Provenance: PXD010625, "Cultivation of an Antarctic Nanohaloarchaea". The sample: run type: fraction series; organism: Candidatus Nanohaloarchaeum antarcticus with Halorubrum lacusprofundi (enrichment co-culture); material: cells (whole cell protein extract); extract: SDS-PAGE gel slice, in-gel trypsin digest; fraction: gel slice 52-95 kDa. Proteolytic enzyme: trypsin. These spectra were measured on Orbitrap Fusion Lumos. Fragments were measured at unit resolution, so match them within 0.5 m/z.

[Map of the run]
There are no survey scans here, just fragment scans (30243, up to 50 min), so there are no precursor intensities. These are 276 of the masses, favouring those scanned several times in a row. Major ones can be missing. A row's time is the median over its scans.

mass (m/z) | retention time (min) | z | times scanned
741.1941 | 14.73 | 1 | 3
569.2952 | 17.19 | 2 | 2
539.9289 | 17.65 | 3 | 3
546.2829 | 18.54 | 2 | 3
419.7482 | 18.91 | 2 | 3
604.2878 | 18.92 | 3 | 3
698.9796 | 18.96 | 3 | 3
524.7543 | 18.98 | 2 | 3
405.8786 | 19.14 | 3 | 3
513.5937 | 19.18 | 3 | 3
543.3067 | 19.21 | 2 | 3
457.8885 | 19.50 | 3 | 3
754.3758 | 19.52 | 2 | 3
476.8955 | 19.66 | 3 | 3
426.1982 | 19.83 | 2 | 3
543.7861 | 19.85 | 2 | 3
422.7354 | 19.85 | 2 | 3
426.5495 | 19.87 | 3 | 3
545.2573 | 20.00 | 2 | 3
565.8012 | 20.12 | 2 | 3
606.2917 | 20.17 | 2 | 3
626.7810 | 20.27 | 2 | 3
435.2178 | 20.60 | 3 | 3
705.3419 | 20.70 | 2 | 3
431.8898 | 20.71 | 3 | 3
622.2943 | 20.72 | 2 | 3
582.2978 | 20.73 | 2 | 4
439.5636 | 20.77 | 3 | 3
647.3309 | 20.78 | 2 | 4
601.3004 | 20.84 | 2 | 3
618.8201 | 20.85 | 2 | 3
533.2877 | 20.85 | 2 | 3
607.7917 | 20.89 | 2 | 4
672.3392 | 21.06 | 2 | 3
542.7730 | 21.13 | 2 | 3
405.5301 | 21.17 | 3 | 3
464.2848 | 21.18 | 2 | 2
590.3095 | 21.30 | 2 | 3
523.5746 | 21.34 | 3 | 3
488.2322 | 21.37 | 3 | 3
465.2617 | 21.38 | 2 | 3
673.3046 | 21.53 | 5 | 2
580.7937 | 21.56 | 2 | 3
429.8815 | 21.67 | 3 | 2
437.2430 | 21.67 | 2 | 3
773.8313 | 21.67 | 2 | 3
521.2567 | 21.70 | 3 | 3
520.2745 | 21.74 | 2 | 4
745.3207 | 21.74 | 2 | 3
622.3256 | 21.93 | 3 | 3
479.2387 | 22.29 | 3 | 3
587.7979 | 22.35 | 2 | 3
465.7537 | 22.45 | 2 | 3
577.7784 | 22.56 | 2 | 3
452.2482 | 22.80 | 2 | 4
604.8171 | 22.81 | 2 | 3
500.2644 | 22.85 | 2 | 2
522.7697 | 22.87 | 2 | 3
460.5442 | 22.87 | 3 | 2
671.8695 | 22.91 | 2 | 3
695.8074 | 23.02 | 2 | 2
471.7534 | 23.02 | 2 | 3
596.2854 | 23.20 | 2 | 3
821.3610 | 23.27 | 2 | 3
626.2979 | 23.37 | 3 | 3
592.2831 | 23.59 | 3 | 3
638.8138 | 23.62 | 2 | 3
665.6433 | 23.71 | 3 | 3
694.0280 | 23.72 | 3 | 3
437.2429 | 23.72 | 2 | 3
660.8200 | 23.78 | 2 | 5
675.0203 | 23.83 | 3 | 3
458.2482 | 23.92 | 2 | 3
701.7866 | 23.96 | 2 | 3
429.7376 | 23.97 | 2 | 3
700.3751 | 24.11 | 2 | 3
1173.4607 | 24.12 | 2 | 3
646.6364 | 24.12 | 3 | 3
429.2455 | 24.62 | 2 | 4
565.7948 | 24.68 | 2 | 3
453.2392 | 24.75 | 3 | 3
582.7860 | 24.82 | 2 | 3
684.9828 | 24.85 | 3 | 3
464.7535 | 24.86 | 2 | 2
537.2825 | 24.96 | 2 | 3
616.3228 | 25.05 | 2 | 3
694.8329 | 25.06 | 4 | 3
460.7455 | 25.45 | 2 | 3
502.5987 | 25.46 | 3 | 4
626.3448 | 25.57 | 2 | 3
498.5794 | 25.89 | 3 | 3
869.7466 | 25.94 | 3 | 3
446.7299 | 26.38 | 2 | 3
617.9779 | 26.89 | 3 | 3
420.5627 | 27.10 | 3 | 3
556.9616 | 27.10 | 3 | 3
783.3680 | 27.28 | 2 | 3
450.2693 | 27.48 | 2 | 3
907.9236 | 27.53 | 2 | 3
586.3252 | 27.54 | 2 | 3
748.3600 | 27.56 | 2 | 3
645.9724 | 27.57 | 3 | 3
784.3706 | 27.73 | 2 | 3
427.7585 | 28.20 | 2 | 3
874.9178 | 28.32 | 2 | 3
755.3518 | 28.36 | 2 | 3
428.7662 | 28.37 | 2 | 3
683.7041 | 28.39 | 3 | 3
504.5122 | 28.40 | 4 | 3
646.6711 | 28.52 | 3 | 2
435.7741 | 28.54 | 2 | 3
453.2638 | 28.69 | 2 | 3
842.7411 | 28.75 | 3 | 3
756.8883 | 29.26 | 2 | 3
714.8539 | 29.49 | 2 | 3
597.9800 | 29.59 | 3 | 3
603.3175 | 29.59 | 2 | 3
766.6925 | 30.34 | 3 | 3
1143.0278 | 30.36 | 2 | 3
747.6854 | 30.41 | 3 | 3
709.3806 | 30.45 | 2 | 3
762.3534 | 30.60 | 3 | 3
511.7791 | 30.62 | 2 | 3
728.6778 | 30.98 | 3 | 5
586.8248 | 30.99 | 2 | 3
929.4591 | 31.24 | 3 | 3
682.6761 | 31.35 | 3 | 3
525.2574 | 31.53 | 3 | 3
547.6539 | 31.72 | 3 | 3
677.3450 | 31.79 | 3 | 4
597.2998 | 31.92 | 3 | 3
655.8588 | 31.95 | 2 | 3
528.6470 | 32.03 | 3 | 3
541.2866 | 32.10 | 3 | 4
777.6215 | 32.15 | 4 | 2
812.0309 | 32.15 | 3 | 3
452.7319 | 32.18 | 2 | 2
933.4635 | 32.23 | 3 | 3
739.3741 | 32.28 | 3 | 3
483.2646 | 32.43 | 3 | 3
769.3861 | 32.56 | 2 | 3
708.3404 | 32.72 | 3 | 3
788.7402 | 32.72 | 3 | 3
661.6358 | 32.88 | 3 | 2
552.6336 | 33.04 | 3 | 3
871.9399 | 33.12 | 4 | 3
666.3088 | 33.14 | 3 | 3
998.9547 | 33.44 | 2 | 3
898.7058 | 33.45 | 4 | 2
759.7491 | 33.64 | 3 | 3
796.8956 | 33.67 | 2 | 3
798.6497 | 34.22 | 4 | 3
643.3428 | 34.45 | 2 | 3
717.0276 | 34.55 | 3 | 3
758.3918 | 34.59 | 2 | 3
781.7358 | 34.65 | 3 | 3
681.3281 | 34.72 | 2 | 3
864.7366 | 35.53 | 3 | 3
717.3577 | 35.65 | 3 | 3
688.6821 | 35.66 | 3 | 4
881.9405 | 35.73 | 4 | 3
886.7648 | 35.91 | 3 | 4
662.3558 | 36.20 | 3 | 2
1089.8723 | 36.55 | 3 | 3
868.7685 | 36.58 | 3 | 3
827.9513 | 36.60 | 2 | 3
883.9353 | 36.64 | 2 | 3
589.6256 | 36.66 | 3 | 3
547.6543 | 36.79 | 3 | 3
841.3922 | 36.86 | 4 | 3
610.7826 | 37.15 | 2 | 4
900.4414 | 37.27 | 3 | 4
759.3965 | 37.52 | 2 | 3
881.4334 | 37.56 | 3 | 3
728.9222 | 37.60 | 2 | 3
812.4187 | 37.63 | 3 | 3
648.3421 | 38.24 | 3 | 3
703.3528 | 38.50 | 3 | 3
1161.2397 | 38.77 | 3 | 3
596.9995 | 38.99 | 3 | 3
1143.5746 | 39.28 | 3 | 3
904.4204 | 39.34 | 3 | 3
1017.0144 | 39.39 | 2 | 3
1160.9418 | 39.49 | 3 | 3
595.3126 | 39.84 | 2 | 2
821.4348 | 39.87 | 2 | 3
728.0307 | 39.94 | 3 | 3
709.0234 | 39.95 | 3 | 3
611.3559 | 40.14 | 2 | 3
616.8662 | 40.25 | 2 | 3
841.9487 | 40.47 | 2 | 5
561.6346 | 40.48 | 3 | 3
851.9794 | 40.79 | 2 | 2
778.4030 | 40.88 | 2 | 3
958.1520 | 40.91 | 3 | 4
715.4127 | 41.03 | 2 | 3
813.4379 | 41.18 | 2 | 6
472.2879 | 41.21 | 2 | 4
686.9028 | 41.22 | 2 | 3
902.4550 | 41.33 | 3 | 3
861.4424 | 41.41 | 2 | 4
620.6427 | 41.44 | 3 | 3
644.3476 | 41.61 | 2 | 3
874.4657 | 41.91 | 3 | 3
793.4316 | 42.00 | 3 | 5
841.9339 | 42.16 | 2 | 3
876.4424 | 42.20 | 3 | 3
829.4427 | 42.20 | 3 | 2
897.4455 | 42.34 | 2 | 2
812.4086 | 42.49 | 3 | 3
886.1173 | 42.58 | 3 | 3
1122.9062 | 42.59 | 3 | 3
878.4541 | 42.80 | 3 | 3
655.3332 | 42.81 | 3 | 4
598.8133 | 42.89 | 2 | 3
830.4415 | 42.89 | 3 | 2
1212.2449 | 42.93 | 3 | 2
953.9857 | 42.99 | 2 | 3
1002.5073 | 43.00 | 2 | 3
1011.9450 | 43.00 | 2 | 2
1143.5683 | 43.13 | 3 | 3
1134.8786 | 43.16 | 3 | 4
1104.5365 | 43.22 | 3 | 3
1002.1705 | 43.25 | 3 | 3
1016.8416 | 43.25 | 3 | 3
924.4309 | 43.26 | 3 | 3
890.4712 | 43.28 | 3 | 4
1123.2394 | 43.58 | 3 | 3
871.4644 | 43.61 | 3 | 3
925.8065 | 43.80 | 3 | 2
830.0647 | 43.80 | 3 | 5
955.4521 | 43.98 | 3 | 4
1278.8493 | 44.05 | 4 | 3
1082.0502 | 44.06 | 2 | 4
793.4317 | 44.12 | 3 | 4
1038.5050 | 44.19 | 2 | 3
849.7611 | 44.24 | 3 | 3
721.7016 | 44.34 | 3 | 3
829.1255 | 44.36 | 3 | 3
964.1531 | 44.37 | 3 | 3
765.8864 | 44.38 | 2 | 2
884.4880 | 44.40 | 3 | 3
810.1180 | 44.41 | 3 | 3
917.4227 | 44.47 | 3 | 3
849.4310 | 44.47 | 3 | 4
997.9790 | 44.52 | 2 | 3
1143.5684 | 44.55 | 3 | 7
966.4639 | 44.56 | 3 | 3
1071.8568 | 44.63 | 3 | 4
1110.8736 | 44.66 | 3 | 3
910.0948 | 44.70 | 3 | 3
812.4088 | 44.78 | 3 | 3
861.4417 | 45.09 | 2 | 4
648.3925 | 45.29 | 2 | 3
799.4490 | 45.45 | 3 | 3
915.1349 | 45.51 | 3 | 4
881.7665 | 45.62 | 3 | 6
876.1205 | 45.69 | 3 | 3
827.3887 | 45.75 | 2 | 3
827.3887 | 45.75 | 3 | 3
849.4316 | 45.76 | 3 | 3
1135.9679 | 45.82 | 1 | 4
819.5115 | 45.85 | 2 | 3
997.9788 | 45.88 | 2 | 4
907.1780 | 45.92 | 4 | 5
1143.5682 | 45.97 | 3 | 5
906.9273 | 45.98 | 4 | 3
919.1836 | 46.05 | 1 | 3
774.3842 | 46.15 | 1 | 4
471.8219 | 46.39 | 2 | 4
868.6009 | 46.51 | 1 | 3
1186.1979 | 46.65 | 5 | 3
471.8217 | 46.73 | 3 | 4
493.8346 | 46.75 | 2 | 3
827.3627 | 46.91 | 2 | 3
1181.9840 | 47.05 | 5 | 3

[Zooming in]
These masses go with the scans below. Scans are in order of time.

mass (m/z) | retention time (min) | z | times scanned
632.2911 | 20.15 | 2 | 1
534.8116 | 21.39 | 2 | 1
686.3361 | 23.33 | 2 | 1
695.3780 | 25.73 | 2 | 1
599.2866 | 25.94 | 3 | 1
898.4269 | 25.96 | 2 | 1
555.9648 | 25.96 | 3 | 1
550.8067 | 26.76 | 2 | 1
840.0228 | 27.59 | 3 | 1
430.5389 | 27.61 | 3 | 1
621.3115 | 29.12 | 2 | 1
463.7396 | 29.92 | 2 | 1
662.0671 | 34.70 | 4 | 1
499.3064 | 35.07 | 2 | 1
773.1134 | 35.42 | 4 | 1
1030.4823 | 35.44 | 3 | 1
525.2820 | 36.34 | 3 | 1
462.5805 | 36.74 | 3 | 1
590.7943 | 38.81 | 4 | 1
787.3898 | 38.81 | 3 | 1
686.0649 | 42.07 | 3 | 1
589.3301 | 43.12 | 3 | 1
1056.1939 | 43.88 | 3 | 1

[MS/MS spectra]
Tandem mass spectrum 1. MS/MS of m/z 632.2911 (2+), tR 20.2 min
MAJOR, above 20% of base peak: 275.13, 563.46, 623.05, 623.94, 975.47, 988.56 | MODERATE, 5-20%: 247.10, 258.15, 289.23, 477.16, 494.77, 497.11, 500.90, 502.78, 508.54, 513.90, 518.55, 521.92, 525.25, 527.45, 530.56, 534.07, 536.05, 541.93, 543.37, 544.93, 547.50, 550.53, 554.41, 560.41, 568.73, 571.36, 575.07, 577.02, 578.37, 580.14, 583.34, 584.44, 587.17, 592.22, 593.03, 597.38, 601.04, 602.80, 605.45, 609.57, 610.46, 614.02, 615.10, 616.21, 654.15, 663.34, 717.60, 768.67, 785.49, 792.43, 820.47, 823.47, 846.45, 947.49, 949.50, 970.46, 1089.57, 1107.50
Putative IDs:
- SAREC(+57.02)IEENR (confidence 0.75)
- something else (confidence 0.25)
Labelled peaks: 289.23 y2 | 820.47 y6 | 949.50 y7 | 846.45 b7 | 975.47 b8 | 1089.57 b9 | 947.49 a8

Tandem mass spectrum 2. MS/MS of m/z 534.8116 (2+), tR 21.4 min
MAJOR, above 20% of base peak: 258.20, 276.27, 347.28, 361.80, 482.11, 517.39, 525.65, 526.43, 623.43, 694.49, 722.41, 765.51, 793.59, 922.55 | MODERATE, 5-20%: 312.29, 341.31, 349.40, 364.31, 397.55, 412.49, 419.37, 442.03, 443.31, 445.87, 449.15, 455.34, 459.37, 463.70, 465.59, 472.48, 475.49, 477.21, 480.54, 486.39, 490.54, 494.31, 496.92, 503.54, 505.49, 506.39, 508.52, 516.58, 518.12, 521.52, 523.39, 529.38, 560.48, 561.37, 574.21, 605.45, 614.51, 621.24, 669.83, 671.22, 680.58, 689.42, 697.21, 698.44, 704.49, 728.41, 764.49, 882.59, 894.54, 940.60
Putative IDs:
- AIRNPAVAEK (confidence 0.99)
Labelled peaks: 276.27 y2 | 347.28 y3 | 517.39 y5 | 614.51 y6 | 728.41 y7 | 341.31 b3 | 455.34 b4 | 623.43 b6 | 722.41 b7 | 793.59 b8 | 922.55 b9 | 258.20 y2-H2O | 605.45 b6-H2O | 704.49 b7-H2O | 525.65 prec-H2O 2+

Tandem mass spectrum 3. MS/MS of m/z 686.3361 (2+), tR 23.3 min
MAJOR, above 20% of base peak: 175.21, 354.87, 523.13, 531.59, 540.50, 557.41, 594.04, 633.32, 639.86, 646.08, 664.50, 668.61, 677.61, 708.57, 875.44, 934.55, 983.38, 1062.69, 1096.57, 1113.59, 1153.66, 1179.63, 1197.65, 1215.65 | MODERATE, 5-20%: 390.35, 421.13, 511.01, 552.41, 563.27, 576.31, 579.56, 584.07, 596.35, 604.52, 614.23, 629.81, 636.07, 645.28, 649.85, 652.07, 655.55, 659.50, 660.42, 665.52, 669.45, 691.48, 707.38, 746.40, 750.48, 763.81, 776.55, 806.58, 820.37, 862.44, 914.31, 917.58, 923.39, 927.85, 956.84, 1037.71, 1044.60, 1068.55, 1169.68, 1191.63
Putative IDs:
- YEQQDRYLTR (confidence 0.99)
Labelled peaks: 175.21 y1 | 552.41 y4 | 708.57 y5 | 354.87 y5 2+ | 540.50 y8 2+ | 421.13 b3 | 664.50 b5 | 820.37 b6 | 983.38 b7 | 1096.57 b8 | 1197.65 b9 | 691.48 y5-NH3 | 934.55 y7-NH3 | 1191.63 y9-NH3 | 1179.63 b9-H2O | 1068.55 a8 | 1169.68 a9 | 677.61 prec-H2O 2+ | 665.52 b5 isotope

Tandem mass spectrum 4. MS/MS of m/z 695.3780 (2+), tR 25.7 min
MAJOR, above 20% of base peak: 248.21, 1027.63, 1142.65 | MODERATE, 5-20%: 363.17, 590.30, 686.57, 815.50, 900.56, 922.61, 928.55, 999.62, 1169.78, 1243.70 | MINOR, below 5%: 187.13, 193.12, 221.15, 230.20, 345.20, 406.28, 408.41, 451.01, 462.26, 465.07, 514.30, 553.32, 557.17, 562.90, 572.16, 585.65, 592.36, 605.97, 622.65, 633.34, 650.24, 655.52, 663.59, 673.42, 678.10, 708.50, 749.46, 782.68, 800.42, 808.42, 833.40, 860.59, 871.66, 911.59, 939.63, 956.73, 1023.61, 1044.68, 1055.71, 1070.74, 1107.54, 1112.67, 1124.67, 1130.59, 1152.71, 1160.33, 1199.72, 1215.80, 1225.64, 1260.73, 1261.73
Putative IDs:
- GYGGVRPQIVDTK (confidence 0.99)
Labelled peaks: 248.21 y2 | 363.17 y3 | 462.26 y4 | 800.42 y7 | 1112.67 y10 | 1169.78 y11 | 590.30 b6 | 815.50 b8 | 408.41 b8 2+ | 928.55 b9 | 1027.63 b10 | 1142.65 b11 | 1243.70 b12 | 230.20 y2-H2O | 1152.71 y11-NH3 | 1124.67 b11-H2O | 1225.64 b12-H2O | 193.12 a2 | 900.56 a9 | 999.62 a10 | 686.57 prec-H2O 2+

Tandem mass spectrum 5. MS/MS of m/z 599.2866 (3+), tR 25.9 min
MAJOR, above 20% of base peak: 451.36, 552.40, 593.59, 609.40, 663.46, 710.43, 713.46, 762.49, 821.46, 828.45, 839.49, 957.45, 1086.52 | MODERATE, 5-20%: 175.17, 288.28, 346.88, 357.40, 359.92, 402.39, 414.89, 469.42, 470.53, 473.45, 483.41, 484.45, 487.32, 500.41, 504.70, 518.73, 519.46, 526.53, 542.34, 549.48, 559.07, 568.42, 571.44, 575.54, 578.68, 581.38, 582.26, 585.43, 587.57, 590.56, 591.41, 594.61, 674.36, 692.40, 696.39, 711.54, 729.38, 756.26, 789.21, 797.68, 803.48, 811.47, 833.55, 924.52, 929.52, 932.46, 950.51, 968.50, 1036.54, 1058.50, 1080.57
Putative IDs:
- VRDLNDDEETGTYIR (confidence 0.99)
Labelled peaks: 175.17 y1 | 288.28 y2 | 451.36 y3 | 552.40 y4 | 609.40 y5 | 710.43 y6 | 839.49 y7 | 968.50 y8 | 542.34 y9 2+ | 357.40 b6 2+ | 828.45 b7 | 414.89 b7 2+ | 957.45 b8 | 1086.52 b9 | 811.47 b14 2+ | 692.40 y6-H2O | 581.38 b5-NH3 | 696.39 b6-NH3 | 585.43 b10-H2O 2+ | 713.46 b6 or y12 2+ | 593.59 prec-H2O 3+ | 711.54 y6 isotope

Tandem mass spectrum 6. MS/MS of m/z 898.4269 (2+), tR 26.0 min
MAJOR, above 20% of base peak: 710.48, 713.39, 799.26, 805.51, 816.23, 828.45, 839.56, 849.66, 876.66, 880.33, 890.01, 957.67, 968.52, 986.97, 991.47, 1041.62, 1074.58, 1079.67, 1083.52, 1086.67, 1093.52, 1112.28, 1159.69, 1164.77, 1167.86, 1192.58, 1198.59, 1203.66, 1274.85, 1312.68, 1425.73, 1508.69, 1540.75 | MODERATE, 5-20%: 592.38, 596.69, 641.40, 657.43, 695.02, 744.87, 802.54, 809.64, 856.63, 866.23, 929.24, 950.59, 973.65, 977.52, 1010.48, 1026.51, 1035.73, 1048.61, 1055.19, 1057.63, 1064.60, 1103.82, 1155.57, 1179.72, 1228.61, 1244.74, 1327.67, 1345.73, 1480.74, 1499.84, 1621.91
Same neutral mass as scan 5, in a different charge state and at about the same time. The peaks in common include that scan's b7, b9, y6, y7 and y8.
Putative IDs:
- VRDLNDDEETGTYIR (confidence 0.99)
Labelled peaks: 710.48 y6 | 839.56 y7 | 968.52 y8 | 1083.52 y9 | 1198.59 y10 | 1312.68 y11 | 1425.73 y12 | 1540.75 y13 | 713.39 b6 | 828.45 b7 | 1086.67 b9 | 1244.74 b11 | 1345.73 b12 | 1508.69 b13 | 1621.91 b14 | 592.38 y5-NH3 | 1327.67 b12-H2O | 1480.74 a13

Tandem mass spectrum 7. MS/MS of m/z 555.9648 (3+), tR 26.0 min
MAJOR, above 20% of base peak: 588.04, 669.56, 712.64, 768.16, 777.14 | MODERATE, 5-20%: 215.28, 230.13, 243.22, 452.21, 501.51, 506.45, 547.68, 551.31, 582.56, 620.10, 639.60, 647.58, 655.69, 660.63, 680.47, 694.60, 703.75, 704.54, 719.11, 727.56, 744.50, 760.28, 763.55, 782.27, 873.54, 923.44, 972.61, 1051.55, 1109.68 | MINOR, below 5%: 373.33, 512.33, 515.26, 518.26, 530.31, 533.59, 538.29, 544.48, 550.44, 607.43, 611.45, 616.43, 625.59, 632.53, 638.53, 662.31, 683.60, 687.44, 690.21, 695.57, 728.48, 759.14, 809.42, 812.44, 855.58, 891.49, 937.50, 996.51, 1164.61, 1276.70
Putative IDs:
- IENAEHVEGADKLLK (confidence 0.99)
Labelled peaks: 373.33 y3 | 501.51 y4 | 616.43 y5 | 687.44 y6 | 744.50 y7 | 873.54 y8 | 972.61 y9 | 1109.68 y10 | 620.10 y11 2+ | 655.69 y12 2+ | 712.64 y13 2+ | 777.14 y14 2+ | 243.22 b2 | 669.56 y6-H2O | 727.56 y7-NH3 | 855.58 y8-H2O | 768.16 y14-H2O 2+ | 215.28 a2 | 703.75 b13 2+ or y13-H2O 2+ | 728.48 y7-NH3 isotope

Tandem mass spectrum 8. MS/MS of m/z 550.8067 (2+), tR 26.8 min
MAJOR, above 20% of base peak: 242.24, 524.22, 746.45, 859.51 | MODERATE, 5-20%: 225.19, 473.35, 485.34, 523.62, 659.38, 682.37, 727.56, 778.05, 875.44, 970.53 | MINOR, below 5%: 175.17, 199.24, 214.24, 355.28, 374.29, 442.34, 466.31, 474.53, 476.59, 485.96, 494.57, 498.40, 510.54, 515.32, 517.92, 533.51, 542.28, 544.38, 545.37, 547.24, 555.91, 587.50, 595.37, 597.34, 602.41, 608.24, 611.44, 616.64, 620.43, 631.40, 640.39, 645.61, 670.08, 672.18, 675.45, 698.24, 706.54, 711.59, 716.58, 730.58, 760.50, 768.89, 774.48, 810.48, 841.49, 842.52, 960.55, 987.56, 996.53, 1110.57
Putative IDs:
- LQLSGEVQAR (confidence 0.99)
Labelled peaks: 374.29 y3 | 473.35 y4 | 602.41 y5 | 659.38 y6 | 746.45 y7 | 859.51 y8 | 987.56 y9 | 494.57 y9 2+ | 242.24 b2 | 355.28 b3 | 727.56 b7 | 841.49 y8-H2O | 970.53 y9-NH3 | 485.34 y9-H2O 2+ | 225.19 b2-NH3 | 611.44 b6-NH3 | 474.53 y4 isotope

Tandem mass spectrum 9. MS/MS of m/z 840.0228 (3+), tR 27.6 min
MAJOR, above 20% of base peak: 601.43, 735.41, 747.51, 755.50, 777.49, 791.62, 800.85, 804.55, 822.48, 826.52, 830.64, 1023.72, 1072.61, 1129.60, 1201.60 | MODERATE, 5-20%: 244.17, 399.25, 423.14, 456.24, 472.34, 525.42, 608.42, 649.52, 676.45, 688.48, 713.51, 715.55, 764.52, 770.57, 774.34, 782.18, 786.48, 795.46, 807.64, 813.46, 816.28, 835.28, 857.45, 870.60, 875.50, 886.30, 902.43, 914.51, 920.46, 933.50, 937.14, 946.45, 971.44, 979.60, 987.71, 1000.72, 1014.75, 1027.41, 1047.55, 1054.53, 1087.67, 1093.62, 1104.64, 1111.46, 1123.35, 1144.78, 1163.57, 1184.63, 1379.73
Putative IDs:
- GPSGPETSGSGGTGPADDAAAVEGGETDA selected as M+1 (confidence 0.90)
Labelled peaks: 777.49 y8 | 525.42 b6 | 713.51 b8 | 770.57 b9 | 857.45 b10 | 914.51 b11 | 1072.61 b13 | 1129.60 b14 | 649.52 b16 2+ | 764.52 b18 2+ | 920.46 b22 2+ | 608.42 b7-H2O | 755.50 b18-H2O 2+ | 826.52 b20-H2O 2+

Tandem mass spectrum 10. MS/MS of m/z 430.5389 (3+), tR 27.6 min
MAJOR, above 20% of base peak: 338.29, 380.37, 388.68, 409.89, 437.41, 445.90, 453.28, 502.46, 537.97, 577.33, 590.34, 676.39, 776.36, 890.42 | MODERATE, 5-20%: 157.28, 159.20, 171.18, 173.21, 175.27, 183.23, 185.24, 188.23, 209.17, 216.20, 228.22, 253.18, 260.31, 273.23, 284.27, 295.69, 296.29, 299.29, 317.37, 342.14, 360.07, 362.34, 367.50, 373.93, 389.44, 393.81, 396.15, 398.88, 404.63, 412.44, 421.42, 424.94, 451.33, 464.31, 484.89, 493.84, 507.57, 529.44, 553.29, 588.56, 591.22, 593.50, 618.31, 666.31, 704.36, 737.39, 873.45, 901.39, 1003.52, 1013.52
Putative IDs:
- NTALNWHDYR (confidence 0.99)
Labelled peaks: 175.27 y1 | 338.29 y2 | 453.28 y3 | 590.34 y4 | 295.69 y4 2+ | 776.36 y5 | 388.68 y5 2+ | 890.42 y6 | 445.90 y6 2+ | 1003.52 y7 | 502.46 y7 2+ | 537.97 y8 2+ | 588.56 y9 2+ | 216.20 b2 | 873.45 y6-NH3 | 188.23 a2 | 424.94 prec-H2O 3+ | 159.20 imm. W | 591.22 y4 isotope

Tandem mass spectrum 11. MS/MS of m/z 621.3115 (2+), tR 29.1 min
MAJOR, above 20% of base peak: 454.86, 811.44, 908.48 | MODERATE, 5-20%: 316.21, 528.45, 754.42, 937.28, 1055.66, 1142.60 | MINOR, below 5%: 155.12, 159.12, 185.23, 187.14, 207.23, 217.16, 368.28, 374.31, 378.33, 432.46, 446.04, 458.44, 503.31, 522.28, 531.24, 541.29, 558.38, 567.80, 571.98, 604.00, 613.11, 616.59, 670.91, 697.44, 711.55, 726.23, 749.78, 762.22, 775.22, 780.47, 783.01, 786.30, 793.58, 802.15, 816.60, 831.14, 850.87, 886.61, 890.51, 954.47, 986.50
Putative IDs:
- VSFPGGGVYSGSK (confidence 0.99)
Labelled peaks: 541.29 y5 | 697.44 y7 | 754.42 y8 | 811.44 y9 | 908.48 y10 | 454.86 y10 2+ | 1055.66 y11 | 528.45 y11 2+ | 1142.60 y12 | 187.14 b2 | 890.51 y10-H2O | 316.21 b3-H2O

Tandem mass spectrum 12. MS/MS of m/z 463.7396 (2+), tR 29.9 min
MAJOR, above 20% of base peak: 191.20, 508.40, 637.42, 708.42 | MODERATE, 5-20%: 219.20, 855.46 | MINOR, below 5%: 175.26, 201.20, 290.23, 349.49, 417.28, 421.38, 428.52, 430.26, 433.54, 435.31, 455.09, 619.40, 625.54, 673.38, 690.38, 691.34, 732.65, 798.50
Putative IDs:
- AFAESFVR (confidence 0.99)
Labelled peaks: 175.26 y1 | 421.38 y3 | 508.40 y4 | 637.42 y5 | 708.42 y6 | 855.46 y7 | 219.20 b2 | 290.23 b3 | 619.40 y5-H2O | 690.38 y6-H2O | 201.20 b2-H2O | 191.20 a2

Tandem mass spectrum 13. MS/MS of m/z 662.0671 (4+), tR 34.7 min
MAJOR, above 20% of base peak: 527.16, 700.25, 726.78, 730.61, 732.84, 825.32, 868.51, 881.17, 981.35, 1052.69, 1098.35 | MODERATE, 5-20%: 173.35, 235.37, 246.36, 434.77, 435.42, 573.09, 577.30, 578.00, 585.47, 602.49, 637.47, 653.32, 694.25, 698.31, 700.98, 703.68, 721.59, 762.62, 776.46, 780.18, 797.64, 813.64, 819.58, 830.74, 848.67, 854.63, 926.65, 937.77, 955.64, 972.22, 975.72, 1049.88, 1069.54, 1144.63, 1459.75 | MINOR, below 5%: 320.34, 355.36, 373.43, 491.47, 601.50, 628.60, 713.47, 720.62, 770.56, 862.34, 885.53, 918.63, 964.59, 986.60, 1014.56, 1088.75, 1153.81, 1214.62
Putative IDs:
- TAFMPHSLTTVGEEYLHEGVAEAR (confidence 0.90)
Labelled peaks: 246.36 y2 | 602.49 y6 | 868.51 y8 | 434.77 y8 2+ | 491.47 y9 2+ | 1144.63 y10 | 573.09 y10 2+ | 637.47 y11 2+ | 1459.75 y13 | 730.61 y13 2+ | 780.18 y14 2+ | 830.74 y15 2+ | 881.17 y16 2+ | 937.77 y17 2+ | 981.35 y18 2+ | 1049.88 y19 2+ | 700.25 y19 3+ | 1098.35 y20 2+ | 732.84 y20 3+ | 776.46 y21 3+ | 825.32 y22 3+ | 173.35 b2 | 320.34 b3 | 885.53 b8 | 986.60 b9 | 585.47 y6-NH3 | 713.47 y7-H2O | 964.59 y9-NH3 | 721.59 y13-H2O 2+ | 972.22 y18-H2O 2+ | 1069.54 b10-H2O

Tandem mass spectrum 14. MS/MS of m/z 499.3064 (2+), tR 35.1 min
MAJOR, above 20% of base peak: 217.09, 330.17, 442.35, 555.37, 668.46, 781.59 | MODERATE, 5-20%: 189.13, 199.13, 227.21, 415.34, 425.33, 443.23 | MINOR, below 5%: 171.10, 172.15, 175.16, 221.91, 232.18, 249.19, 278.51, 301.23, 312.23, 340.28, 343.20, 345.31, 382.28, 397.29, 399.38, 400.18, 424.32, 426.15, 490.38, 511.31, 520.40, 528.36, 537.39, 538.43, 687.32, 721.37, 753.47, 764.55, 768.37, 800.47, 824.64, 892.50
Putative IDs:
- SELILPLGR (confidence 0.99)
Labelled peaks: 175.16 y1 | 232.18 y2 | 442.35 y4 | 221.91 y4 2+ | 555.37 y5 | 668.46 y6 | 781.59 y7 | 217.09 b2 | 330.17 b3 | 424.32 y4-H2O | 199.13 b2-H2O | 312.23 b3-H2O | 189.13 a2 | 415.34 a4 | 528.36 a5 | 425.33 b4-H2O or y4-NH3

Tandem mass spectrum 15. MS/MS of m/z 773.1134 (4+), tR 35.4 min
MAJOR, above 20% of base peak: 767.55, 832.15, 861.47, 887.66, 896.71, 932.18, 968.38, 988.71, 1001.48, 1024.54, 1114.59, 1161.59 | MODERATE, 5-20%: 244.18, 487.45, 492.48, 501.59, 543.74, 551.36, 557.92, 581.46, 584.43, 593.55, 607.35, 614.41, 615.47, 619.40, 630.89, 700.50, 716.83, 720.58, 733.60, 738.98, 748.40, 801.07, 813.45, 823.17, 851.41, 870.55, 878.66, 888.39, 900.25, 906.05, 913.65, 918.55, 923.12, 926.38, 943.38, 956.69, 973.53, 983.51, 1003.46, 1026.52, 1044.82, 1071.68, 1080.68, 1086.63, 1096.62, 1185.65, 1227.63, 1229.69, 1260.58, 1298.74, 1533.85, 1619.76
Putative IDs:
- GMGQFEHTLIIAEEGSEVHYIEGC(+57.02)SAPK (confidence 0.99)
Labelled peaks: 244.18 y2 | 619.40 y6 | 748.40 y7 | 861.47 y8 | 1024.54 y9 | 1161.59 y10 | 581.46 y10 2+ | 1260.58 y11 | 630.89 y11 2+ | 738.98 y13 2+ | 1533.85 y14 | 767.55 y14 2+ | 832.15 y15 2+ | 896.71 y16 2+ | 932.18 y17 2+ | 988.71 y18 2+ | 888.39 b8 | 1001.48 b9 | 501.59 b9 2+ | 1114.59 b10 | 557.92 b10 2+ | 1227.63 b11 | 614.41 b11 2+ | 1298.74 b12 | 887.66 y16-H2O 2+ | 923.12 y17-H2O 2+ | 983.51 b9-H2O | 1096.62 b10-H2O | 973.53 a9 | 1086.63 a10

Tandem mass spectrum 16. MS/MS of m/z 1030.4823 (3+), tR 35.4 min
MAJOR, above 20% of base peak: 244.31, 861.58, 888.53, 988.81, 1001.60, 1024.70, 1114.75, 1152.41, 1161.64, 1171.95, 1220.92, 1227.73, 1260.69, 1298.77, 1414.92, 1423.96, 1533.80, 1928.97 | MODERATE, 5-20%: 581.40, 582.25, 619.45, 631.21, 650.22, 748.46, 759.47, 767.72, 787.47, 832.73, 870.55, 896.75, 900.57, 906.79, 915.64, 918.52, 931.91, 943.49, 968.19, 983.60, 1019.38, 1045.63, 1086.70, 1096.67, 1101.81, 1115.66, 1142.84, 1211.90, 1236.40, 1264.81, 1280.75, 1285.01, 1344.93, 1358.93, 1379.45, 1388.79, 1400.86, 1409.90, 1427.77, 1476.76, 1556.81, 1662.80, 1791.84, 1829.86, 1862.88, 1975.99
The same neutral mass as scan 15, in a different charge state and at about the same time. Shared peaks include that scan's y10 2+, y11, y11 2+, y14, y14 2+, y16 2+, y17 2+ and y18 2+.
Putative IDs:
- GMGQFEHTLIIAEEGSEVHYIEGC(+57.02)SAPK (confidence 0.99)
Labelled peaks: 244.31 y2 | 619.45 y6 | 748.46 y7 | 861.58 y8 | 1161.64 y10 | 581.40 y10 2+ | 1260.69 y11 | 631.21 y11 2+ | 1476.76 y13 | 1533.80 y14 | 767.72 y14 2+ | 1662.80 y15 | 1791.84 y16 | 896.75 y16 2+ | 1862.88 y17 | 931.91 y17 2+ | 1975.99 y18 | 988.81 y18 2+ | 1101.81 y20 2+ | 1152.41 y21 2+ | 1220.92 y22 2+ | 1358.93 y24 2+ | 968.19 y26 3+ | 787.47 b7 | 888.53 b8 | 1001.60 b9 | 1114.75 b10 | 1227.73 b11 | 1298.77 b12 | 1427.77 b13 | 1556.81 b14 | 1829.86 b17 | 915.64 b17 2+ | 1928.97 b18 | 1171.95 b21 2+ | 1236.40 b22 2+ | 1264.81 b23 2+ | 1344.93 b24 2+ | 1423.96 b26 2+ | 1211.90 y22-H2O 2+ | 870.55 b8-H2O | 983.60 b9-H2O | 1096.67 b10-H2O | 1280.75 b12-H2O | 1409.90 b13-H2O | 1379.45 b25-H2O 2+ | 1414.92 b26-H2O 2+ | 759.47 a7 | 1086.70 a10 | 1115.66 b10 isotope

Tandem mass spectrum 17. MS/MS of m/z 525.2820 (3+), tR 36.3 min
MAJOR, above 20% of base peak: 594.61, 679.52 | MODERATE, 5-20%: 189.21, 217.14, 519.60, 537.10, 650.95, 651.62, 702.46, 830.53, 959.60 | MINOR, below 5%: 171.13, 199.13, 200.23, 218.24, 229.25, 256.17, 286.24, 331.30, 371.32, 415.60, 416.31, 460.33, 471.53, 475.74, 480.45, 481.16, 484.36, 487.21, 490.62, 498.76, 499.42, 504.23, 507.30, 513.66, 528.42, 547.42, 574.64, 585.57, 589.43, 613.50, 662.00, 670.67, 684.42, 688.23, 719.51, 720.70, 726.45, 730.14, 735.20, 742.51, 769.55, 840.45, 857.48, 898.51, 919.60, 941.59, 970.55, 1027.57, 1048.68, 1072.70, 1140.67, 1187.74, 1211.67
Putative IDs:
- DTGLDIEKLEEIAK (confidence 0.99)
Labelled peaks: 460.33 y4 | 589.43 y5 | 702.46 y6 | 830.53 y7 | 959.60 y8 | 480.45 y8 2+ | 1072.70 y9 | 537.10 y9 2+ | 1187.74 y10 | 594.61 y10 2+ | 650.95 y11 2+ | 679.52 y12 2+ | 730.14 y13 2+ | 487.21 y13 3+ | 217.14 b2 | 471.53 y8-H2O 2+ | 256.17 b3-H2O | 189.21 a2 | 519.60 prec-H2O 3+

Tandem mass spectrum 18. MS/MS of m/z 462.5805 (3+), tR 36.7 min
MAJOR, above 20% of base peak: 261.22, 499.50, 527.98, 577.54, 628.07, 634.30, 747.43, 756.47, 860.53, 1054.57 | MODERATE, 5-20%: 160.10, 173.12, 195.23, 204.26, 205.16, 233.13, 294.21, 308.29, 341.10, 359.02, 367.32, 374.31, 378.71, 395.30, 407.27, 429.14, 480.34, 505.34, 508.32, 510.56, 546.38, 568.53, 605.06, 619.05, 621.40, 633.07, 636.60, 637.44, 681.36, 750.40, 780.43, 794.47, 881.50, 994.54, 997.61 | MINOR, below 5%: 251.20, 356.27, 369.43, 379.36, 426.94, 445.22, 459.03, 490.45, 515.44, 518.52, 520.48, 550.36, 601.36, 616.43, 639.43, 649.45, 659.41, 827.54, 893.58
Putative IDs:
- MTVGHILEMIGGK (confidence 0.99)
Labelled peaks: 204.26 y2 | 261.22 y3 | 374.31 y4 | 505.34 y5 | 634.30 y6 | 747.43 y7 | 860.53 y8 | 997.61 y9 | 499.50 y9 2+ | 1054.57 y10 | 527.98 y10 2+ | 577.54 y11 2+ | 628.07 y12 2+ | 233.13 b2 | 195.23 b4 2+ | 639.43 b6 | 881.50 b8 | 356.27 y4-H2O | 619.05 y12-H2O 2+ | 508.32 b5-H2O | 621.40 b6-H2O | 994.54 b9-H2O | 205.16 a2

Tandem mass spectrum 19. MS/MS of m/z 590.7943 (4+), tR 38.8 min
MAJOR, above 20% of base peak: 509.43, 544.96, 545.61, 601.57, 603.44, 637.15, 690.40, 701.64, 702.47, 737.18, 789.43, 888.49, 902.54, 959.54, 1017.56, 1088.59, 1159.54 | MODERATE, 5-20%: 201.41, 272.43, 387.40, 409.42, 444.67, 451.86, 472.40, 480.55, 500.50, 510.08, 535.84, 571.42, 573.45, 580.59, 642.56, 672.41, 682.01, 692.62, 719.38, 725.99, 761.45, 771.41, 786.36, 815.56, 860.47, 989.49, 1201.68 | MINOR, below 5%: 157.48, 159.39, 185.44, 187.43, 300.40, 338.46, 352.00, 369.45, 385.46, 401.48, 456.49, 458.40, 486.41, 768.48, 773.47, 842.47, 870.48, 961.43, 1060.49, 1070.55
Putative IDs:
- DAMDKEVVAEAIADSLVGHAYR (confidence 0.99)
Labelled peaks: 409.42 y3 | 603.44 y5 | 702.47 y6 | 815.56 y7 | 902.54 y8 | 451.86 y8 2+ | 1017.56 y9 | 509.43 y9 2+ | 1201.68 y11 | 601.57 y11 2+ | 701.64 y13 2+ | 737.18 y14 2+ | 690.40 b6 | 789.43 b7 | 888.49 b8 | 959.54 b9 | 480.55 b9 2+ | 1159.54 b11 | 580.59 b11 2+ | 773.47 b15 2+ | 692.62 y13-H2O 2+ | 771.41 b7-H2O | 571.42 b11-H2O 2+ | 761.45 a7 | 860.47 a8 | 544.96 b10 2+ or y10 2+ | 637.15 y12 2+ or b12 2+ | 1088.59 y10 or b10

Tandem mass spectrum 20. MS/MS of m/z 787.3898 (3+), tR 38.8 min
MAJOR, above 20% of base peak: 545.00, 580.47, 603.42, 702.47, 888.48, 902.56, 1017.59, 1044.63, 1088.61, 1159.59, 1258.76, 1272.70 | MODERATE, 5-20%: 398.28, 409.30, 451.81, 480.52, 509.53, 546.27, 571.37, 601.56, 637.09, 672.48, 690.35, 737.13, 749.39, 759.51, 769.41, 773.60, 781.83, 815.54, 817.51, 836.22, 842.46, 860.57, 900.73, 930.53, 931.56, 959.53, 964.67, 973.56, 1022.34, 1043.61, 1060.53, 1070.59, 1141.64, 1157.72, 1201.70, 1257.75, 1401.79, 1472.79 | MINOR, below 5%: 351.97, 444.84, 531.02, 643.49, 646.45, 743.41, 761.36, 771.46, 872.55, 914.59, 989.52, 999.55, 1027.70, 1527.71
The same neutral mass as scan 19, in a different charge state and at about the same time. Shared peaks include that scan's y7, y8, y8 2+, y9, y9 2+, y11, y11 2+ and y14 2+.
Putative IDs:
- DAMDKEVVAEAIADSLVGHAYR (confidence 0.99)
Labelled peaks: 409.30 y3 | 546.27 y4 | 603.42 y5 | 702.47 y6 | 815.54 y7 | 902.56 y8 | 451.81 y8 2+ | 1017.59 y9 | 509.53 y9 2+ | 1201.70 y11 | 601.56 y11 2+ | 1401.79 y13 | 1472.79 y14 | 737.13 y14 2+ | 836.22 y16 2+ | 900.73 y17 2+ | 964.67 y18 2+ | 1022.34 y19 2+ | 690.35 b6 | 888.48 b8 | 444.84 b8 2+ | 959.53 b9 | 480.52 b9 2+ | 1159.59 b11 | 580.47 b11 2+ | 672.48 b13 2+ | 773.60 b15 2+ | 999.55 y9-H2O | 771.46 b7-H2O | 1141.64 b11-H2O | 571.37 b11-H2O 2+ | 931.56 a9 | 1060.53 a10 | 545.00 b10 2+ or y10 2+ | 637.09 y12 2+ or b12 2+ | 1070.59 b10-H2O or y10-H2O | 1088.61 y10 or b10 | 1272.70 y12 or b12 | 781.83 prec-H2O 3+

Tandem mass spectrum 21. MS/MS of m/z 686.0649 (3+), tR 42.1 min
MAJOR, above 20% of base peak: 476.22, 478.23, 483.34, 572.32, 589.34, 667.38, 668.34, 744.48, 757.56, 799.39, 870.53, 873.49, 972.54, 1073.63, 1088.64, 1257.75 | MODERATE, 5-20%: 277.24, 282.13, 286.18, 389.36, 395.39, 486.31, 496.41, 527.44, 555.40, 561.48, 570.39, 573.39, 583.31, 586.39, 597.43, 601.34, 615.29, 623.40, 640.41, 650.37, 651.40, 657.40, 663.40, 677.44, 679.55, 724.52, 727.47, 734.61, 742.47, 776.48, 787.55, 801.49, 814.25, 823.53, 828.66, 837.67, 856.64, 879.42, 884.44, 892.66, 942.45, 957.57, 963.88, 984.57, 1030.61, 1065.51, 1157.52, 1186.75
Putative IDs:
- IYQAIPIAITVEGANILTR (confidence 0.98)
Labelled peaks: 389.36 y3 | 744.48 y7 | 873.49 y8 | 972.54 y9 | 1073.63 y10 | 1186.75 y11 | 1257.75 y12 | 734.61 y14 2+ | 277.24 b2 | 476.22 b4 | 589.34 b5 | 799.39 b7 | 870.53 b8 | 727.47 y7-NH3 | 572.32 b5-NH3 | 668.34 b6-H2O | 483.34 b9-H2O 2+

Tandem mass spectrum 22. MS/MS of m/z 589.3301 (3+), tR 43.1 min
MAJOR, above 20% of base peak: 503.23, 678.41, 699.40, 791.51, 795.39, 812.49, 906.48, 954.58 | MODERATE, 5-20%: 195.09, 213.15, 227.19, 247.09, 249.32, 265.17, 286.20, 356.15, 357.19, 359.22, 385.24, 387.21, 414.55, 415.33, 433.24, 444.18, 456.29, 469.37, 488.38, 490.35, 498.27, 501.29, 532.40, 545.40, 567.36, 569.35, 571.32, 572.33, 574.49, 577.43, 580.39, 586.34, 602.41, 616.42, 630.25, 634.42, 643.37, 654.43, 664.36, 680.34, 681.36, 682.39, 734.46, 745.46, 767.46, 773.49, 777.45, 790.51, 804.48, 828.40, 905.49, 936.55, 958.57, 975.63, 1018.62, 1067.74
Putative IDs:
- LGDVLSNLYLTSMVLK (confidence 0.99)
Labelled peaks: 359.22 y3 | 490.35 y4 | 577.43 y5 | 678.41 y6 | 791.51 y7 | 954.58 y8 | 1067.74 y9 | 286.20 b3 | 385.24 b4 | 498.27 b5 | 699.40 b7 | 812.49 b8 | 975.63 b9 | 488.38 b9 2+ | 773.49 y7-H2O | 936.55 y8-H2O | 567.36 b6-H2O | 958.57 b9-NH3 | 586.34 b11-H2O 2+ | 682.39 b7-NH3 or y12-H2O 2+

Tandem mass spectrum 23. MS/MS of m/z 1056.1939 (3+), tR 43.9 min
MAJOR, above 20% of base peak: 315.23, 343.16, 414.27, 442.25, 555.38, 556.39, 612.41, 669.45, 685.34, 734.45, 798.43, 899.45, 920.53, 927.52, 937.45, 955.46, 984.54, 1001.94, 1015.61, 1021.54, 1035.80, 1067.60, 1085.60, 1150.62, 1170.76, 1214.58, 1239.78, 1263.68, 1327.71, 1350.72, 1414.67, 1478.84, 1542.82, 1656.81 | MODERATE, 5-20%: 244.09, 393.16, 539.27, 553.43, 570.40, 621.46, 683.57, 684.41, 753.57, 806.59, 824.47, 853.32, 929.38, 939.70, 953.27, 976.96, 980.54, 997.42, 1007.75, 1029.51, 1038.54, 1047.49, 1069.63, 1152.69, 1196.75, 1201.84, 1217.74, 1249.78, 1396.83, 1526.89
Putative IDs:
- GADVVINPSTVIADSALQSLETGELEYM(+15.99)AR selected as M+1 (confidence 0.99)
Labelled peaks: 393.16 y3 | 556.39 y4 | 685.34 y5 | 798.43 y6 | 927.52 y7 | 984.54 y8 | 1085.60 y9 | 1214.58 y10 | 1327.71 y11 | 1414.67 y12 | 1542.82 y13 | 244.09 b3 | 343.16 b4 | 442.25 b5 | 555.38 b6 | 669.45 b7 | 976.96 b20 2+ | 539.27 y4-NH3 | 1067.60 y9-H2O | 937.45 b10-NH3 | 315.23 a4 | 414.27 a5

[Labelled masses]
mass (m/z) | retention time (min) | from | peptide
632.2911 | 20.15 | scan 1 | SAREC(+57.02)IEENR (uncertain)
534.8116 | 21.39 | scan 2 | AIRNPAVAEK
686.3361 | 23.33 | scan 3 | YEQQDRYLTR
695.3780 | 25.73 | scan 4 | GYGGVRPQIVDTK
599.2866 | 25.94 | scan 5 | VRDLNDDEETGTYIR
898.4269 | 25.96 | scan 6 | VRDLNDDEETGTYIR
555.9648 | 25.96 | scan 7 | IENAEHVEGADKLLK
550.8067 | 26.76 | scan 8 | LQLSGEVQAR
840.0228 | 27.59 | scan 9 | GPSGPETSGSGGTGPADDAAAVEGGETDA selected as M+1
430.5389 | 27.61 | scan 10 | NTALNWHDYR
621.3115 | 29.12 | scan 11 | VSFPGGGVYSGSK
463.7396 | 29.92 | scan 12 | AFAESFVR
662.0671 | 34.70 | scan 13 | TAFMPHSLTTVGEEYLHEGVAEAR
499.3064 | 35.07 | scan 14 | SELILPLGR
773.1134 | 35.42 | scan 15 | GMGQFEHTLIIAEEGSEVHYIEGC(+57.02)SAPK
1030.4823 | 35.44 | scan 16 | GMGQFEHTLIIAEEGSEVHYIEGC(+57.02)SAPK
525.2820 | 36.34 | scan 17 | DTGLDIEKLEEIAK
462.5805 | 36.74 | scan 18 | MTVGHILEMIGGK
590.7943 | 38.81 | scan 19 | DAMDKEVVAEAIADSLVGHAYR
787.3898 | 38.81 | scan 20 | DAMDKEVVAEAIADSLVGHAYR
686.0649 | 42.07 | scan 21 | IYQAIPIAITVEGANILTR
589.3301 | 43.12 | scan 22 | LGDVLSNLYLTSMVLK
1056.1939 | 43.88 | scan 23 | GADVVINPSTVIADSALQSLETGELEYM(+15.99)AR selected as M+1